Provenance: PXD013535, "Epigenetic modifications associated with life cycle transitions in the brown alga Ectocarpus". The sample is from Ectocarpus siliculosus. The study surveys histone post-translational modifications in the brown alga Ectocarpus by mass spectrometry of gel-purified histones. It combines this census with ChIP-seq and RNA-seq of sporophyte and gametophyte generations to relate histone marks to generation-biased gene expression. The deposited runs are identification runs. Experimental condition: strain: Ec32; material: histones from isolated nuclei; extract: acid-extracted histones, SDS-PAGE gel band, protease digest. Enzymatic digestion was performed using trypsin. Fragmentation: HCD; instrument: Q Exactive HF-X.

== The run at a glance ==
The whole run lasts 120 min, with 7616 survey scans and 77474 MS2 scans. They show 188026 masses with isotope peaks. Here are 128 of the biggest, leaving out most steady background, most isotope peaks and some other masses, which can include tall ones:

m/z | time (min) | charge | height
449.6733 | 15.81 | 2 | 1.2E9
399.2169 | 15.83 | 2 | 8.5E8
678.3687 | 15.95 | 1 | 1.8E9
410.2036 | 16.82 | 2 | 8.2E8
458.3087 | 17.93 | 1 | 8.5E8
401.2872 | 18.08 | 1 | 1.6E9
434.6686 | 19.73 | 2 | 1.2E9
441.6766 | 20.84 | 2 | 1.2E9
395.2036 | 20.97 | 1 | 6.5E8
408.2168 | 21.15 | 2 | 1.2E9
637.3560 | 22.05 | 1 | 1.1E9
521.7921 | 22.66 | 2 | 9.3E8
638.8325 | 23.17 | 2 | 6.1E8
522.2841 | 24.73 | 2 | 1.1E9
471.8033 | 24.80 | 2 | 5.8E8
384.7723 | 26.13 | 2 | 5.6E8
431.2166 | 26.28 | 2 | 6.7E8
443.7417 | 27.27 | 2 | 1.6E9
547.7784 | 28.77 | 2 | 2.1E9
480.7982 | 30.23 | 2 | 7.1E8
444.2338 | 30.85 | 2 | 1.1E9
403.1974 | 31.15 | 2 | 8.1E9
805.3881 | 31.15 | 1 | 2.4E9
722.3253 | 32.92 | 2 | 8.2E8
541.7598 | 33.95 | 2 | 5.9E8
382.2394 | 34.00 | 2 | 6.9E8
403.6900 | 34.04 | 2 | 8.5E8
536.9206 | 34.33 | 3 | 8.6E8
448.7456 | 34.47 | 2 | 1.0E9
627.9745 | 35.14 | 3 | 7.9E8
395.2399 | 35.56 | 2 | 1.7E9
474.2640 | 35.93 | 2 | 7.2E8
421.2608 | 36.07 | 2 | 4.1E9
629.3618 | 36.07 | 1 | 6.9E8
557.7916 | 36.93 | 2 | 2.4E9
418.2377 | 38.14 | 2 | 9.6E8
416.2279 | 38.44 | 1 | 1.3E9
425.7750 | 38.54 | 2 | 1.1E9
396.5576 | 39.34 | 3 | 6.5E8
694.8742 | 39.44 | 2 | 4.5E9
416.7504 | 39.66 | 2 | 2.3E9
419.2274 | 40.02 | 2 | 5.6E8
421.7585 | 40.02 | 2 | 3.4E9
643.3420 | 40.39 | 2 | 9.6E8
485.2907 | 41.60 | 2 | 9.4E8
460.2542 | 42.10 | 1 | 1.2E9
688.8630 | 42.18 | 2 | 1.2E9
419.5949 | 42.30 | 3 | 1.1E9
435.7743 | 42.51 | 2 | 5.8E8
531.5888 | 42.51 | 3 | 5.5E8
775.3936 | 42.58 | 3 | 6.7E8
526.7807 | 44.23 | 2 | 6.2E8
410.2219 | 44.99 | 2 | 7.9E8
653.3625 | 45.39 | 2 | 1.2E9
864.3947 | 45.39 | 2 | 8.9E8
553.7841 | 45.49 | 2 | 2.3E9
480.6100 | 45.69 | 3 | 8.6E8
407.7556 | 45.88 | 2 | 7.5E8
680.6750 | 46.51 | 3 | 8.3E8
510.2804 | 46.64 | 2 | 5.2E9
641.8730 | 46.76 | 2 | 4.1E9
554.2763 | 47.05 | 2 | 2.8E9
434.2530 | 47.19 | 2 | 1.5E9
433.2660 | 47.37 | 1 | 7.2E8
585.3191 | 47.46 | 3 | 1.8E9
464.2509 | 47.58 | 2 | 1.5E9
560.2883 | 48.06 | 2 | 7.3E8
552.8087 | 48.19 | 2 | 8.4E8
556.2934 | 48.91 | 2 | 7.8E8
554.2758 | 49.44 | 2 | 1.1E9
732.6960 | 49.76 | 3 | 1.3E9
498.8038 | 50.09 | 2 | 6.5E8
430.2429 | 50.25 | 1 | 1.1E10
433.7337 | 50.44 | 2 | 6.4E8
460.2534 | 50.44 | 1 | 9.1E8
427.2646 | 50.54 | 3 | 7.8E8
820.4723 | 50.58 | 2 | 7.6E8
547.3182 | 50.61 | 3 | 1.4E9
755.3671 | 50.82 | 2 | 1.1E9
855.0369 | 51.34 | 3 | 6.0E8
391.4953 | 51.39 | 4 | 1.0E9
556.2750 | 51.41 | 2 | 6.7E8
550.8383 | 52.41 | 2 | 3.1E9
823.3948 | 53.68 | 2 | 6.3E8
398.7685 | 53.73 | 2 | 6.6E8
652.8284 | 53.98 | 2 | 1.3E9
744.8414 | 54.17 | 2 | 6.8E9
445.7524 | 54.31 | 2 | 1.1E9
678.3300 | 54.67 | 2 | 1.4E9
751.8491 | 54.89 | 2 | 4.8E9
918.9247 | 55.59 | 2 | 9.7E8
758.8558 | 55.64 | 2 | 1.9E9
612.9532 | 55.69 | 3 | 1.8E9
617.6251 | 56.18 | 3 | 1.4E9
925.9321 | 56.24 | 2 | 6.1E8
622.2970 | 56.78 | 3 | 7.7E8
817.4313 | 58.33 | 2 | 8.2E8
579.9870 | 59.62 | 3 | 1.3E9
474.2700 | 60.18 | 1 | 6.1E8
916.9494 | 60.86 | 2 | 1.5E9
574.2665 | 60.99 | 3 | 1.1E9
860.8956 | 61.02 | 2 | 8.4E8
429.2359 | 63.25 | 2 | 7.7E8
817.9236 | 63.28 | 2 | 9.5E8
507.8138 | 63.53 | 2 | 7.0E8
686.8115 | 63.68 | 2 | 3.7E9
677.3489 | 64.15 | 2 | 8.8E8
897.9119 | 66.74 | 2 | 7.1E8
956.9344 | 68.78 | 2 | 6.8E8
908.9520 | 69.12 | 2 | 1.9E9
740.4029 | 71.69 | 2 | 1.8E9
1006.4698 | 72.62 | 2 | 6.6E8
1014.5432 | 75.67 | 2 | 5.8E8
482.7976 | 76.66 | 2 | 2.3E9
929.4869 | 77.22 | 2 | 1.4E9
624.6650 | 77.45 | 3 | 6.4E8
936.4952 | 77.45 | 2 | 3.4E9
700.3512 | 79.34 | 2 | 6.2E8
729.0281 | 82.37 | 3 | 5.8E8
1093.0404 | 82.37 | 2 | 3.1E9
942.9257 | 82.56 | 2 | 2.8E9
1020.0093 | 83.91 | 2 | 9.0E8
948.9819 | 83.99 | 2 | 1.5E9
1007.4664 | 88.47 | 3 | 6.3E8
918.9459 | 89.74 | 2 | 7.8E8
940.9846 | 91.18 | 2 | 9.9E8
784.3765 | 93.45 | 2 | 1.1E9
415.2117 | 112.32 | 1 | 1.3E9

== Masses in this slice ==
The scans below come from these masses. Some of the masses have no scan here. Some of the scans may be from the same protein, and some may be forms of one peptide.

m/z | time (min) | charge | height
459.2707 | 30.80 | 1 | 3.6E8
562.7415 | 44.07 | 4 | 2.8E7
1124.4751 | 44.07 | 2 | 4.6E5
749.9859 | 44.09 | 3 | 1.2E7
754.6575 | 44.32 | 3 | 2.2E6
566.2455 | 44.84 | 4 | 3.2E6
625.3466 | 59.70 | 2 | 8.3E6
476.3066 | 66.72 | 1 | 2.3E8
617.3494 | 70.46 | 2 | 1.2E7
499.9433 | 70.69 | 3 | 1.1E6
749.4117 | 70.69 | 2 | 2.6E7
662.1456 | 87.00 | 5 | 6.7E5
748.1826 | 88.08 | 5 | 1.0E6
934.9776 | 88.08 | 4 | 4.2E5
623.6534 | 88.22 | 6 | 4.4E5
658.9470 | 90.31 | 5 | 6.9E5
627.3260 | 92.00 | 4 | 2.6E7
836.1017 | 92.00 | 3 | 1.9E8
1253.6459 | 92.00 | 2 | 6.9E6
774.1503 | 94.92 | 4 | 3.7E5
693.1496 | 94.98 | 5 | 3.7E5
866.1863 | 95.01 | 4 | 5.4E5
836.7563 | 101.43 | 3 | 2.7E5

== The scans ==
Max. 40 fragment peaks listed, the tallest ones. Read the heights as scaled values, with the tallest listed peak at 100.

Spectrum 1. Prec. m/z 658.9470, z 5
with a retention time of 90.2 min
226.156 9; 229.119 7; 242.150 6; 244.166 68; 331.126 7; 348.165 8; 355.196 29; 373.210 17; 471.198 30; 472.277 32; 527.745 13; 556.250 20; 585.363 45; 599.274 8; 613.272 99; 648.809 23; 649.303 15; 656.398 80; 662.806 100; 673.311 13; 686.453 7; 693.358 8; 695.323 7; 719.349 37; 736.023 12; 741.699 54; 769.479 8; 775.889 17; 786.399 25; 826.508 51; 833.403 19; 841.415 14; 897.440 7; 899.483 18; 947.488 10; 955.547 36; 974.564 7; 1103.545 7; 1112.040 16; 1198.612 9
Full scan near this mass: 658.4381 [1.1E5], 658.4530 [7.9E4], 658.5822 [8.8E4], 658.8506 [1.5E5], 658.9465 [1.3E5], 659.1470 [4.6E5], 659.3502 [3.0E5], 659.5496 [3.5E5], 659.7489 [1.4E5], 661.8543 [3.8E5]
Candidate: GREQSHMDLGNVLLDKVTNDLEGLALVEPK
P(correct): 99%
Next best: none
Source protein: Translation initiation factor IF-3 (Esi_0070_0072, D8LS76)
Fragment assignments:
226.16 → y_2-H2O
229.12 → internal DL
242.15 → internal GLA
244.17 → y_2
331.13 → internal TND
348.17 → b_6++
355.20 → y_3-H2O
373.21 → y_3
471.20 → b_8++
472.28 → y_4
527.75 → b_9++
556.25 → b_10++
585.36 → y_5
613.27 → b_11++
656.40 → y_6
662.81 → b_12++
695.32 → b_6
719.35 → b_13++
741.70 → b_20+++
769.48 → y_7
775.89 → b_14++
826.51 → y_8
833.40 → b_15++
841.42 → b_23+++
955.55 → y_9
1112.04 → b_20++

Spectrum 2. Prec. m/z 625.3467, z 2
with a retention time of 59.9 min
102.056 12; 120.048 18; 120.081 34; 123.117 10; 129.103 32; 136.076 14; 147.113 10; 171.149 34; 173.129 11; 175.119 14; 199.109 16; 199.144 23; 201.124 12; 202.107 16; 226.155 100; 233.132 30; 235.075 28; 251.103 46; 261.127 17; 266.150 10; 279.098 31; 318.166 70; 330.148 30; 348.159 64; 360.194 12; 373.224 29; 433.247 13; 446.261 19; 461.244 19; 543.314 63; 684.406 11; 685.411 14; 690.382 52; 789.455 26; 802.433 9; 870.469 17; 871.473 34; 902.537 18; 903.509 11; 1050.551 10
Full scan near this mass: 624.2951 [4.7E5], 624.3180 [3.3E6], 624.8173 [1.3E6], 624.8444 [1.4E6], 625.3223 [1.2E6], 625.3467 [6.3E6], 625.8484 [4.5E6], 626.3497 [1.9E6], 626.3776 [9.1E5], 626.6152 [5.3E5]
Candidate: LSM(ox)IVFPKPTT
P(correct): 99%
Next best: none
Source protein: Translation initiation factor IF-3 (Esi_0070_0072, D8LS76)
Fragment assignments:
102.06 → y_1-H2O
120.08 → imm. F
173.13 → a_2
199.11 → internal PT
201.12 → b_2
226.16 → internal PK
233.13 → internal M(ox)I-CO
235.08 → internal SM(ox)
261.13 → internal M(ox)I
318.17 → y_3
330.15 → b_3-H2O
348.16 → b_3
360.19 → internal M(ox)IV
373.22 → internal FPK
433.25 → a_4
446.26 → y_4
461.24 → b_4
543.31 → y_5
690.38 → y_6
789.46 → y_7
902.54 → y_8

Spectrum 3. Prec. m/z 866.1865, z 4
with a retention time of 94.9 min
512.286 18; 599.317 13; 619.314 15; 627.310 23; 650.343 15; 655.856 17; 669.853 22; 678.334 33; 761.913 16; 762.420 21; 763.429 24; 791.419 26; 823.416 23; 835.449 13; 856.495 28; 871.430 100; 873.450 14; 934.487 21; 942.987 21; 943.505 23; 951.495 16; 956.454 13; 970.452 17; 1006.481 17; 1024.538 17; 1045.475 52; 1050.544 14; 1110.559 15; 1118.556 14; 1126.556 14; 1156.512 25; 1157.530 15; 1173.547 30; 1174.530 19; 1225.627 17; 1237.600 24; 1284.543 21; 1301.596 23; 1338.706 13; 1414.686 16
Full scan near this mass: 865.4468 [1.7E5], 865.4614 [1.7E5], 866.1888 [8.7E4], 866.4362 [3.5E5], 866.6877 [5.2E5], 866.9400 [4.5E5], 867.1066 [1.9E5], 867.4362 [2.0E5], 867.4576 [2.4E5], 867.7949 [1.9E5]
Candidate: DLGEEHFKGLVLIAFSQYLQQC(pam)PFDEHVK
P(correct): 90%
Next best: none
Source protein: Albumin (ALB, P02769, Bos taurus), a common contaminant
Fragment assignments:
512.29 → y_4
627.31 → y_5
669.85 → b_12++
761.91 → b_14++
762.42 → b_14++ 13C
835.45 → b_15++
871.43 → y_7
934.49 → b_17-NH3++
942.99 → b_17++
956.45 → b_8
970.45 → y_15++
1024.54 → b_18++
1045.48 → y_8
1110.56 → y_18-NH3++
1126.56 → b_10
1156.51 → y_9-NH3
1173.55 → y_9
1225.63 → b_11
1284.54 → y_10-NH3
1301.60 → y_10
1338.71 → b_12
1414.69 → y_11

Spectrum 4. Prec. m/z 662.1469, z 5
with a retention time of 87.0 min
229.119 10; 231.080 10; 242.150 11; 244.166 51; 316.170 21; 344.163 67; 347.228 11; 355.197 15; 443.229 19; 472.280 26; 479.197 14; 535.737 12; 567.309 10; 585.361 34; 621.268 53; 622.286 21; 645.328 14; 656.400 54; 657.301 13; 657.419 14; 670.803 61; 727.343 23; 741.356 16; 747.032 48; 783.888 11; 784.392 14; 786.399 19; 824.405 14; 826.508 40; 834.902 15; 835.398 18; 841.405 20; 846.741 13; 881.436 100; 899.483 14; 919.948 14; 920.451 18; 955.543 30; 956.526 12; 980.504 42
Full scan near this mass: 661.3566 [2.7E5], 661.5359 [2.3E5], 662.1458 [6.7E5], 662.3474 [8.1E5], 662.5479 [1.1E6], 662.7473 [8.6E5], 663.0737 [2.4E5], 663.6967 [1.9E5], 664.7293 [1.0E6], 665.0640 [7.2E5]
Compared with scan 1, this peptide measures about 16.00 Da heavier. The peaks in common include scan 1's y_2, y_4, y_5, y_6, y_8 and y_9. Shifted by that mass, divided by the ion's charge: that scan's b_8++ to 479.20, b_9++ to 535.74, b_11++ to 621.27, b_12++ to 670.80, b_13++ to 727.34.
Candidate: GREQSHM(ox)DLGNVLLDKVTNDLEGLALVEPK
P(correct): 99%
Next best: none
Source protein: Translation initiation factor IF-3 (Esi_0070_0072, D8LS76)
Fragment assignments:
229.12 → internal DL
242.15 → internal GLA
244.17 → y_2
355.20 → y_3-H2O
472.28 → y_4
479.20 → b_8++
535.74 → b_9++
585.36 → y_5
621.27 → b_11++
656.40 → y_6
670.80 → b_12++
727.34 → b_13++
747.03 → b_20+++
783.89 → b_14++
784.39 → b_14++ 13C
826.51 → y_8
841.41 → b_15++
846.74 → b_23+++
955.54 → y_9

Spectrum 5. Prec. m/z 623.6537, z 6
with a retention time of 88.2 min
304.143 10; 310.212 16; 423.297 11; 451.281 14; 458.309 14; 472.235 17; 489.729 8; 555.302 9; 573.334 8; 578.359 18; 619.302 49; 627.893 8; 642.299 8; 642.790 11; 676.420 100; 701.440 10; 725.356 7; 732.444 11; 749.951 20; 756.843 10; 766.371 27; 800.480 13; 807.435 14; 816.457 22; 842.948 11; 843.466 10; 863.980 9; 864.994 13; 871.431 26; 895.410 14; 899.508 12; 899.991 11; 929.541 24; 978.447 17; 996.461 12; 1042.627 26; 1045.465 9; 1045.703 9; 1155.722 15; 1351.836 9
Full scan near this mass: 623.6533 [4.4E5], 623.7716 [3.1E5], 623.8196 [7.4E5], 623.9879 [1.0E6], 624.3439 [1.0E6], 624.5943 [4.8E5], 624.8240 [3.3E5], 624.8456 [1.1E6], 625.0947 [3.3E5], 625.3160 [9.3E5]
Candidate: FKDLGEEHFKGLVLIAFSQYLQQC(pam)PFDEHVK
P(correct): 40%
Next best: none
Source protein: Albumin (ALB, P02769, Bos taurus), a common contaminant, if the peptide is right
Fragment assignments:
472.24 → y_11+++
642.30 → y_10-H2O++
642.79 → y_10-NH3++
807.44 → b_14++
863.98 → b_15++
871.43 → y_7
899.51 → b_16++
1045.47 → y_8

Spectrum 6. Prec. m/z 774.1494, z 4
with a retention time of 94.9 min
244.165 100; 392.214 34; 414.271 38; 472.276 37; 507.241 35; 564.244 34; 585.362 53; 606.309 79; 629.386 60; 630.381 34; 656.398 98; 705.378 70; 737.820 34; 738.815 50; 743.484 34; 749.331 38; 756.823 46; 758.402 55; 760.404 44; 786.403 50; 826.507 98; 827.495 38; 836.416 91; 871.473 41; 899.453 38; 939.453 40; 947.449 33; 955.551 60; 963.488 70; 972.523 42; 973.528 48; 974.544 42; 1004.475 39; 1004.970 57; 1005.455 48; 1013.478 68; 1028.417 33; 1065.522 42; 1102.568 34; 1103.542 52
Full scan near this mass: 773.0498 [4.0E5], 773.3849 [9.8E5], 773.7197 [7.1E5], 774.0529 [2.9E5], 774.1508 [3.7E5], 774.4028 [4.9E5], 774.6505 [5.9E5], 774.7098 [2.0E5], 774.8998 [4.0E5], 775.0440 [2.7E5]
Against scan 4, this peptide measures about 213.13 Da lighter. Shared peaks include that scan's y_2, y_4, y_5, y_6, y_8 and y_9. Shifted by that mass, divided by the ion's charge: scan 4's b_12++ to 564.24 (b_10++ here).
Candidate: EQSHM(ox)DLGNVLLDKVTNDLEGLALVEPK
P(correct): 90%
Next best: none
Source protein: Translation initiation factor IF-3 (Esi_0070_0072, D8LS76)
Fragment assignments:
244.17 → y_2
472.28 → y_4
564.24 → b_10++
585.36 → y_5
656.40 → y_6
826.51 → y_8
871.47 → y_24+++
947.45 → b_17-NH3++
955.55 → y_9
1004.48 → b_18-H2O++
1004.97 → b_18-NH3++
1013.48 → b_18++
1028.42 → b_9
Likely also present: EALMTTVHAMTATQMVVDGTSK, charge 3, m/z 774.71; its peaks: y_4 392.21, y_5 507.24, y_6 606.31, y_7 705.38, y_8 836.42, y_10 1065.52

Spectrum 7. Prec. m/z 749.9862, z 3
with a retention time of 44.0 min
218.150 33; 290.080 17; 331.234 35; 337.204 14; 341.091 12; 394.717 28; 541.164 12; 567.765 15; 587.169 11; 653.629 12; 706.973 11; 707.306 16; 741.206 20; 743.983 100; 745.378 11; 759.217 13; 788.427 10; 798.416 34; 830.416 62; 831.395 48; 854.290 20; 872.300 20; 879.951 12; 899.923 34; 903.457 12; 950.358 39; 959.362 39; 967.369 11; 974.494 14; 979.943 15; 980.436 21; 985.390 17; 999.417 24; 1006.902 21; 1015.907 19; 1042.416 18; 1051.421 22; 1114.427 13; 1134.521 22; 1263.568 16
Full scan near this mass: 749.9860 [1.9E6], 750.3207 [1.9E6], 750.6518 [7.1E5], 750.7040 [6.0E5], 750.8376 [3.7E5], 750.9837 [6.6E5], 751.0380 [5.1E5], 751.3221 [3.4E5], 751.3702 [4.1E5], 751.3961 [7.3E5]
Candidate: EC(cam)C(cam)HGDLLEC(cam)ADDRADLAK
P(correct): 99%
Next best: none
Source protein: Albumin (ALB, P02769, Bos taurus), a common contaminant
Fragment assignments:
218.15 → y_2
290.08 → b_2
331.23 → y_3
337.20 → y_6++
394.72 → y_7++
567.77 → y_10++
587.17 → b_4
653.63 → y_17+++
706.97 → y_18+++
707.31 → y_18+++ 13C
741.21 → b_6-H2O
743.98 → parent-H2O+++
745.38 → y_13++
759.22 → b_6
788.43 → y_7
831.40 → y_15++
854.29 → b_7-H2O
872.30 → b_7
899.92 → y_16++
903.46 → y_8
950.36 → b_16-H2O++
959.36 → b_16++
967.37 → b_8-H2O
974.49 → y_9
979.94 → y_17++
980.44 → y_17++ 13C
985.39 → b_8
1006.90 → b_17-H2O++
1015.91 → b_17++
1042.42 → b_18-H2O++
1051.42 → b_18++
1114.43 → b_9
1134.52 → y_10
1263.57 → y_11

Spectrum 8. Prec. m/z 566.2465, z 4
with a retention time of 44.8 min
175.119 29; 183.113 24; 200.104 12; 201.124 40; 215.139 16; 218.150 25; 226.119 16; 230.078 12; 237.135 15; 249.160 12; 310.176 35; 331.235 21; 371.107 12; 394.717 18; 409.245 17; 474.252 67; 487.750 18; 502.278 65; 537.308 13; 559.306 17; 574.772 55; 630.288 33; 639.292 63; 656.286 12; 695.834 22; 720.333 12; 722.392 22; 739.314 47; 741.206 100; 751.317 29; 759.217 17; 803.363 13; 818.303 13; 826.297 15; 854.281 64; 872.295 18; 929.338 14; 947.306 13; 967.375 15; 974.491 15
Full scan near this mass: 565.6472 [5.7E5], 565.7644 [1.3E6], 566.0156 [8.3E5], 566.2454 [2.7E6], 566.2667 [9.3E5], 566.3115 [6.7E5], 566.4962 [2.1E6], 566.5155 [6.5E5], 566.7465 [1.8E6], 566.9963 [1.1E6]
Candidate: EC(cam)C(cam)HGDLLEC(pam)ADDRADLAK
P(correct): 40%
Next best: none
Source protein: Albumin (ALB, P02769, Bos taurus), a common contaminant, if the peptide is right
Fragment assignments:
201.12 → y_2-NH3
218.15 → y_2
331.24 → y_3
371.11 → b_6-H2O++
394.72 → y_7++
487.75 → y_9++
574.77 → y_10++
630.29 → y_11-H2O++
639.29 → y_11++
695.83 → y_12++
741.21 → b_6-H2O
759.22 → b_6
872.30 → b_7
967.38 → b_8-H2O
974.49 → y_9

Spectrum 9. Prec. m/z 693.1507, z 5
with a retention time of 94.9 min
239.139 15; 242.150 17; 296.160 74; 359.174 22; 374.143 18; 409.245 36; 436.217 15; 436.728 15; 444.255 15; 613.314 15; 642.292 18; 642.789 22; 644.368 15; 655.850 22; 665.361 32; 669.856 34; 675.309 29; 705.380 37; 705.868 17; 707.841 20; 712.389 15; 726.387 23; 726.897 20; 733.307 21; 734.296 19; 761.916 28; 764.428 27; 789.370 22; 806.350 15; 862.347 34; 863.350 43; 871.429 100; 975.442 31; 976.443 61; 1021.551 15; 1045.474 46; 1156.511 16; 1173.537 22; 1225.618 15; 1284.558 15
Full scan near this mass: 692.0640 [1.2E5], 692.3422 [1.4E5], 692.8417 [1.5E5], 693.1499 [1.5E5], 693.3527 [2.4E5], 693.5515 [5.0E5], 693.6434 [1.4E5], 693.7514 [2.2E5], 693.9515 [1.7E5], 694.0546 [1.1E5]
Candidate: DLGEEHFKGLVLIAFSQYLQQC(pam)PFDEHVK
P(correct): 40%
Next best: none
Source protein: Albumin (ALB, P02769, Bos taurus), a common contaminant, if the peptide is right
Fragment assignments:
436.22 → y_7++
613.31 → b_11++
642.29 → y_10-H2O++
642.79 → y_10-NH3++
669.86 → b_12++
707.84 → y_11++
726.39 → b_13++
761.92 → b_14++
789.37 → y_12++
871.43 → y_7
1045.47 → y_8
1156.51 → y_9-NH3
1173.54 → y_9
1225.62 → b_11
1284.56 → y_10-NH3

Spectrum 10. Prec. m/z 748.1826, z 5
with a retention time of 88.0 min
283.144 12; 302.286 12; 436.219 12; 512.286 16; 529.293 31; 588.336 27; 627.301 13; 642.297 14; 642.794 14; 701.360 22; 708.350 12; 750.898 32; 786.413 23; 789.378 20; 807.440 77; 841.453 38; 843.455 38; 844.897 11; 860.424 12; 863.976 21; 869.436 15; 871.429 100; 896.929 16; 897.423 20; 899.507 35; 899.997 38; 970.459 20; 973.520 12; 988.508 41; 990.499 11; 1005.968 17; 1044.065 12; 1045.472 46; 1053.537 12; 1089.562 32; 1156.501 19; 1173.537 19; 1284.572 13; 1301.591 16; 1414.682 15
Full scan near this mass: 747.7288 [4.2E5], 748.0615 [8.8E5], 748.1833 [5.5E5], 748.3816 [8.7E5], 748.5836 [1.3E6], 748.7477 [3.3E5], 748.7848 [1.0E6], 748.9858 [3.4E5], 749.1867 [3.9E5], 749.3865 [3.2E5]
Against scan 3, the neutral mass is about 275.16 Da heavier. Shared peaks include scan 3's y_4, y_5, y_7, y_8, y_9, y_10, y_11 and y_15++. Moved by the same mass, divided by the ion's charge: scan 3's b_12++ to 807.44 (b_14++ here), b_14++ to 899.51 (b_16++ here).
Candidate: FKDLGEEHFKGLVLIAFSQYLQQC(pam)PFDEHVK
P(correct): 90%
Next best: none
Source protein: Albumin (ALB, P02769, Bos taurus), a common contaminant
Fragment assignments:
436.22 → y_7++
512.29 → y_4
627.30 → y_5
642.30 → y_10-H2O++
642.79 → y_10-NH3++
701.36 → b_12++
750.90 → b_13++
789.38 → y_12++
807.44 → b_14++
844.90 → y_13-NH3++
863.98 → b_15++
871.43 → y_7
896.93 → y_14++
899.51 → b_16++
970.46 → y_15++
973.52 → y_24+++
988.51 → b_25+++
1005.97 → y_16++
1045.47 → y_8
1156.50 → y_9-NH3
1173.54 → y_9
1284.57 → y_10-NH3
1301.59 → y_10
1414.68 → y_11

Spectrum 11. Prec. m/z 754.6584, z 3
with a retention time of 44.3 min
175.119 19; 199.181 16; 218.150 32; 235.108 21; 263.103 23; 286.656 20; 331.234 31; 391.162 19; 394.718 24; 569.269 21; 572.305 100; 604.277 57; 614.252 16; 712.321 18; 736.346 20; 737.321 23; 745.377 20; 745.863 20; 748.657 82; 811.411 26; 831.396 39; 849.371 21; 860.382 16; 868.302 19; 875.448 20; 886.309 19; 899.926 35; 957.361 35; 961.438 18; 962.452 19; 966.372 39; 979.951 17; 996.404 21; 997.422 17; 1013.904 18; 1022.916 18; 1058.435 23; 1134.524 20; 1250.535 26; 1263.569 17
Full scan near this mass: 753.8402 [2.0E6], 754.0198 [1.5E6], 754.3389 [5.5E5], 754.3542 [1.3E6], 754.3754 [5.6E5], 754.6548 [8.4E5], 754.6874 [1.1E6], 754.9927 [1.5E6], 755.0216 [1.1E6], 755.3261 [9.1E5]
Relative to scan 7, this peptide measures about 14.02 Da heavier. Shared peaks include scan 7's y_3, y_7++, y_10, y_11, y_13++, y_15++, y_16++ and y_17++. Shifted by that mass, divided by the ion's charge: that scan's b_16++ to 966.37, b_17++ to 1022.92, b_18++ to 1058.44.
Candidate: E(me)C(cam)C(cam)HGDLLEC(cam)ADDRADLAK
P(correct): 90%
Next best: none
Source protein: Albumin (ALB, P02769, Bos taurus), a common contaminant
Fragment assignments:
218.15 → y_2
331.23 → y_3
394.72 → y_7++
745.38 → y_13++
748.66 → parent-H2O+++
831.40 → y_15++
868.30 → b_7-H2O
899.93 → y_16++
957.36 → b_16-H2O++
966.37 → b_16++
979.95 → y_17++
1013.90 → b_17-H2O++
1022.92 → b_17++
1058.44 → b_18++
1134.52 → y_10
1263.57 → y_11

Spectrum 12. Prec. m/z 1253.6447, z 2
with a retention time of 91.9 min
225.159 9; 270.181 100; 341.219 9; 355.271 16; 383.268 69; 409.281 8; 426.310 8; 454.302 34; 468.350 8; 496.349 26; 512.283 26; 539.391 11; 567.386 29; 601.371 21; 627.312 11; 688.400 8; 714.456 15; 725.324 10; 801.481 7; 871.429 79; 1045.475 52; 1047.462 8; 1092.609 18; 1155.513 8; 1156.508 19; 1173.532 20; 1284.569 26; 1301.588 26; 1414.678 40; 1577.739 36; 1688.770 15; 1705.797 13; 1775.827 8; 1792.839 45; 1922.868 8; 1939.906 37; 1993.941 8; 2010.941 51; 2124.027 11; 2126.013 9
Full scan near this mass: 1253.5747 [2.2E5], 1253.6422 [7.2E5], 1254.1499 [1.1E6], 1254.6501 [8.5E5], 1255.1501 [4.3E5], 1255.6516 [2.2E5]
Relative to scan 3, the neutral mass is about 955.44 Da lighter. Shared peaks include scan 3's y_4, y_5, y_7, y_8, y_9, y_10 and y_11. Moved by the same mass: that scan's b_11 to 270.18 (b_3 here), b_12 to 383.27 (b_4 here).
Candidate: GLVLIAFSQYLQQC(pam)PFDEHVK
P(correct): 90%
Next best: none
Source protein: Albumin (ALB, P02769, Bos taurus), a common contaminant
Fragment assignments:
270.18 → b_3
355.27 → a_4
383.27 → b_4
496.35 → b_5
512.28 → y_4
539.39 → a_6
567.39 → b_6
627.31 → y_5
714.46 → b_7
725.32 → internal PFDEHV
801.48 → b_8
871.43 → y_7
1045.48 → y_8
1092.61 → b_10
1155.51 → y_9-H2O
1156.51 → y_9-NH3
1173.53 → y_9
1284.57 → y_10-NH3
1301.59 → y_10
1414.68 → y_11
1577.74 → y_12
1688.77 → y_13-NH3
1705.80 → y_13
1792.84 → y_14
1922.87 → y_15-NH3
1939.91 → y_15
2010.94 → y_16
2124.03 → b_18

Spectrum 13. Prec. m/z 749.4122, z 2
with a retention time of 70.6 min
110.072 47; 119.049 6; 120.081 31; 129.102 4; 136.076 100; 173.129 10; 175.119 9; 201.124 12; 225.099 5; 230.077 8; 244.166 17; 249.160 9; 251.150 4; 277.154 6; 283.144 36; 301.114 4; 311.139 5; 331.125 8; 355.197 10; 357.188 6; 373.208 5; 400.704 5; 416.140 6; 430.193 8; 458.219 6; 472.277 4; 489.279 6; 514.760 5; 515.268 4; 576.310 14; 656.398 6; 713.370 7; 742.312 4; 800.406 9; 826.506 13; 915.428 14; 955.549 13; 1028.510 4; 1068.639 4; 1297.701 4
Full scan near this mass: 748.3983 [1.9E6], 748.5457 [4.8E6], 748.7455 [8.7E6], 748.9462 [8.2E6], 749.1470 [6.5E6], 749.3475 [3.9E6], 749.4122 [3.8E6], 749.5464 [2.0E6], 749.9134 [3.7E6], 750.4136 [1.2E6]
Against scan 1, the neutral mass is about 1792.89 Da lighter. The peaks in common include scan 1's y_2, y_3, y_4, y_6, y_8 and y_9.
Candidate: VTNDLEGLALVEPK
P(correct): 99%
Next best: none
Source protein: Translation initiation factor IF-3 (Esi_0070_0072, D8LS76)
Fragment assignments:
129.10 → y_1-H2O
173.13 → a_2
201.12 → b_2
244.17 → y_2
331.13 → internal TND
355.20 → y_3-H2O
373.21 → y_3
430.19 → b_4
472.28 → y_4
656.40 → y_6
826.51 → y_8
955.55 → y_9
1068.64 → y_10
1297.70 → y_12

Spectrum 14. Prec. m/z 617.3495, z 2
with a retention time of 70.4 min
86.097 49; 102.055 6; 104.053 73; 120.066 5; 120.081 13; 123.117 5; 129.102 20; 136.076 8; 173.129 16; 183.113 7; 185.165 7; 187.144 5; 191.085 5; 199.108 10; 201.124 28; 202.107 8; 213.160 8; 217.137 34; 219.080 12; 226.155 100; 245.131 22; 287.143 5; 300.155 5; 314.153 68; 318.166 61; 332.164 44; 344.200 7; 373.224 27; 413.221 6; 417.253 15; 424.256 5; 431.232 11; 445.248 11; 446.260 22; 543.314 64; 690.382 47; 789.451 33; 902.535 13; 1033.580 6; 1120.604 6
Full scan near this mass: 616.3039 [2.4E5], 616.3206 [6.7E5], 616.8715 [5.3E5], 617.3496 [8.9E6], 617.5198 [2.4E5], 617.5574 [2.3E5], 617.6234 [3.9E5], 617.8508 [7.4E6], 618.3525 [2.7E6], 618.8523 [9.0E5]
Against scan 2, the neutral mass is about 15.99 Da lighter. Shared peaks include that scan's b_2, y_3, y_4, y_5, y_6, y_7 and y_8. Moved by the same mass: that scan's b_3 to 332.16, b_4 to 445.25.
Candidate: LSMIVFPKPTT
P(correct): 99%
Next best: none
Source protein: Translation initiation factor IF-3 (Esi_0070_0072, D8LS76)
Fragment assignments:
86.10 → imm. L/I
102.06 → y_1-H2O
104.05 → imm. M
120.07 → y_1
120.08 → imm. F
173.13 → a_2
183.11 → b_2-H2O
185.17 → internal IV-CO
191.09 → internal SM-CO
199.11 → internal PT
201.12 → b_2
213.16 → internal IV
217.14 → internal MI-CO
219.08 → internal SM
226.16 → internal PK
245.13 → internal MI
300.16 → y_3-H2O
314.15 → b_3-H2O
318.17 → y_3
332.16 → b_3
344.20 → internal MIV
373.22 → internal FPK
417.25 → a_4
424.26 → internal PKPT
431.23 → internal SMIV
445.25 → b_4
446.26 → y_4
543.31 → y_5
690.38 → y_6
789.45 → y_7
902.54 → y_8
1033.58 → y_9
1120.60 → y_10

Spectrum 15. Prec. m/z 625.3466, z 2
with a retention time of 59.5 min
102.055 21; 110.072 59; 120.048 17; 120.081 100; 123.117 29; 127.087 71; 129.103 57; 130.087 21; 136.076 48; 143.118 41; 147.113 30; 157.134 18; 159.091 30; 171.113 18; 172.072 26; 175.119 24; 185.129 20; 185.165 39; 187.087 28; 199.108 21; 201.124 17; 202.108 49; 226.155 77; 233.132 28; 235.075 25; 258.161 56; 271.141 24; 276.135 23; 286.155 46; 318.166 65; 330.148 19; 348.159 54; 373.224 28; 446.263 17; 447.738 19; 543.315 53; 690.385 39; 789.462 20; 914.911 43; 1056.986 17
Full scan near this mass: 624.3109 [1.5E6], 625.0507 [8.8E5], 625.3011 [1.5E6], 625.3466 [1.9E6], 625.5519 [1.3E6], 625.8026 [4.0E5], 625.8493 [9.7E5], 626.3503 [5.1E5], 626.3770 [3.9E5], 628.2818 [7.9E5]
Same precursor as scan 2 and at about the same time. Recurring here: that scan's b_2, b_3, y_3, y_4, y_5, y_6 and y_7.
Candidate: LSM(ox)IVFPKPTT
P(correct): 99%
Next best: none
Source protein: Translation initiation factor IF-3 (Esi_0070_0072, D8LS76)
Fragment assignments:
102.06 → y_1-H2O
120.08 → imm. F
201.12 → b_2
318.17 → y_3
330.15 → b_3-H2O
348.16 → b_3
373.22 → internal FPK
446.26 → y_4
543.32 → y_5
690.39 → y_6
789.46 → y_7

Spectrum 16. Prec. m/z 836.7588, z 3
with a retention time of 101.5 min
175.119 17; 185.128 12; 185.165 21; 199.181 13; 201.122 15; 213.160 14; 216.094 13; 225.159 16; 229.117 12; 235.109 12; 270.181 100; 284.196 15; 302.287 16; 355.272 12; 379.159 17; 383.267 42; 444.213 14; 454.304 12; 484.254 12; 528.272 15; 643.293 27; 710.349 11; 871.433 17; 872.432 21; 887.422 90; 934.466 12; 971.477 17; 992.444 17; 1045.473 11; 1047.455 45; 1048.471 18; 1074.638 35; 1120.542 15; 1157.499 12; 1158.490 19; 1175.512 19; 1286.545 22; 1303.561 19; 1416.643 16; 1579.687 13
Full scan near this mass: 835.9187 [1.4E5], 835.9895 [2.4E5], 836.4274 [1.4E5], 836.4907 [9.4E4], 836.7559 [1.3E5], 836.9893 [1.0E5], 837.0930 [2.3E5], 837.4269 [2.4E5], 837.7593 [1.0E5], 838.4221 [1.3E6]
Candidate: GLVLIAFSQYLQQC(cam)PFDEH(ox)VK
P(correct): 30%
Next best: none
Source protein: Albumin (ALB, P02769, Bos taurus), a common contaminant, if the peptide is right
Fragment assignments:
185.13 → internal IA
185.17 → internal LV-CO
213.16 → internal LV
216.09 → internal SQ
270.18 → b_3
379.16 → internal SQY
383.27 → b_4
444.21 → y_7++
528.27 → y_4
643.29 → y_5
887.42 → y_7
1047.46 → y_8
1157.50 → y_9-H2O
1158.49 → y_9-NH3
1175.51 → y_9
1286.55 → y_10-NH3
1303.56 → y_10
1416.64 → y_11
1579.69 → y_12

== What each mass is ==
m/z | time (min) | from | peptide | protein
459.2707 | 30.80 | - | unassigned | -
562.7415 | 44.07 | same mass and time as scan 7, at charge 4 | EC(cam)C(cam)HGDLLEC(cam)ADDRADLAK | ALB of Bos taurus, a contaminant
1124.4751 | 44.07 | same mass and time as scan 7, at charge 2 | EC(cam)C(cam)HGDLLEC(cam)ADDRADLAK | ALB of Bos taurus, a contaminant
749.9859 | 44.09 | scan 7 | EC(cam)C(cam)HGDLLEC(cam)ADDRADLAK | ALB of Bos taurus, a contaminant
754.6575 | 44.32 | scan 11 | E(me)C(cam)C(cam)HGDLLEC(cam)ADDRADLAK | ALB of Bos taurus, a contaminant
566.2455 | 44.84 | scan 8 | EC(cam)C(cam)HGDLLEC(pam)ADDRADLAK (only a guess) | ALB of Bos taurus, a contaminant, if the peptide is right
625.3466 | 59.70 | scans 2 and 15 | LSM(ox)IVFPKPTT | Translation initiation factor IF-3 (D8LS76)
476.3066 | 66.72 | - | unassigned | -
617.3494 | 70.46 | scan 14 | LSMIVFPKPTT | Translation initiation factor IF-3 (D8LS76)
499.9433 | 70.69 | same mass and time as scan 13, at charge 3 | VTNDLEGLALVEPK | Translation initiation factor IF-3 (D8LS76)
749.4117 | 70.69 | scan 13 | VTNDLEGLALVEPK | Translation initiation factor IF-3 (D8LS76)
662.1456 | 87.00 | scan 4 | GREQSHM(ox)DLGNVLLDKVTNDLEGLALVEPK | Translation initiation factor IF-3 (D8LS76)
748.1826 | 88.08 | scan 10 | FKDLGEEHFKGLVLIAFSQYLQQC(pam)PFDEHVK | ALB of Bos taurus, a contaminant
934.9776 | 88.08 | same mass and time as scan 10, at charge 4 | FKDLGEEHFKGLVLIAFSQYLQQC(pam)PFDEHVK | ALB of Bos taurus, a contaminant
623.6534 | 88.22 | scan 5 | FKDLGEEHFKGLVLIAFSQYLQQC(pam)PFDEHVK (only a guess) | ALB of Bos taurus, a contaminant, if the peptide is right
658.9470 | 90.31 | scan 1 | GREQSHMDLGNVLLDKVTNDLEGLALVEPK | Translation initiation factor IF-3 (D8LS76)
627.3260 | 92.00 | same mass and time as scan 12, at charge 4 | GLVLIAFSQYLQQC(pam)PFDEHVK | ALB of Bos taurus, a contaminant
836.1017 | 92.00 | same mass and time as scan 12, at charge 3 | GLVLIAFSQYLQQC(pam)PFDEHVK | ALB of Bos taurus, a contaminant
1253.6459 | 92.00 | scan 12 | GLVLIAFSQYLQQC(pam)PFDEHVK | ALB of Bos taurus, a contaminant
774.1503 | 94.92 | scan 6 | EQSHM(ox)DLGNVLLDKVTNDLEGLALVEPK | Translation initiation factor IF-3 (D8LS76)
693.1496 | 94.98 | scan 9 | DLGEEHFKGLVLIAFSQYLQQC(pam)PFDEHVK (only a guess) | ALB of Bos taurus, a contaminant, if the peptide is right
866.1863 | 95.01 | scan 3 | DLGEEHFKGLVLIAFSQYLQQC(pam)PFDEHVK | ALB of Bos taurus, a contaminant
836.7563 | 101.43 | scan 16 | GLVLIAFSQYLQQC(cam)PFDEH(ox)VK (only a guess) | ALB of Bos taurus, a contaminant, if the peptide is right

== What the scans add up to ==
- Scans 1, 2, 4, 6, 13, 14 and 15: 4 peptides of Translation initiation factor IF-3 (Esi_0070_0072, D8LS76). These scans cover residues 242-271 and 278-288 of its 288 residues.
- Scans 3, 7, 10, 11 and 12: 4 peptides of Albumin (ALB, P02769, Bos taurus), a common contaminant. These scans cover residues 35-65 and 267-285 of its 607 residues. Scans 5, 8, 9 and 16 may belong here too.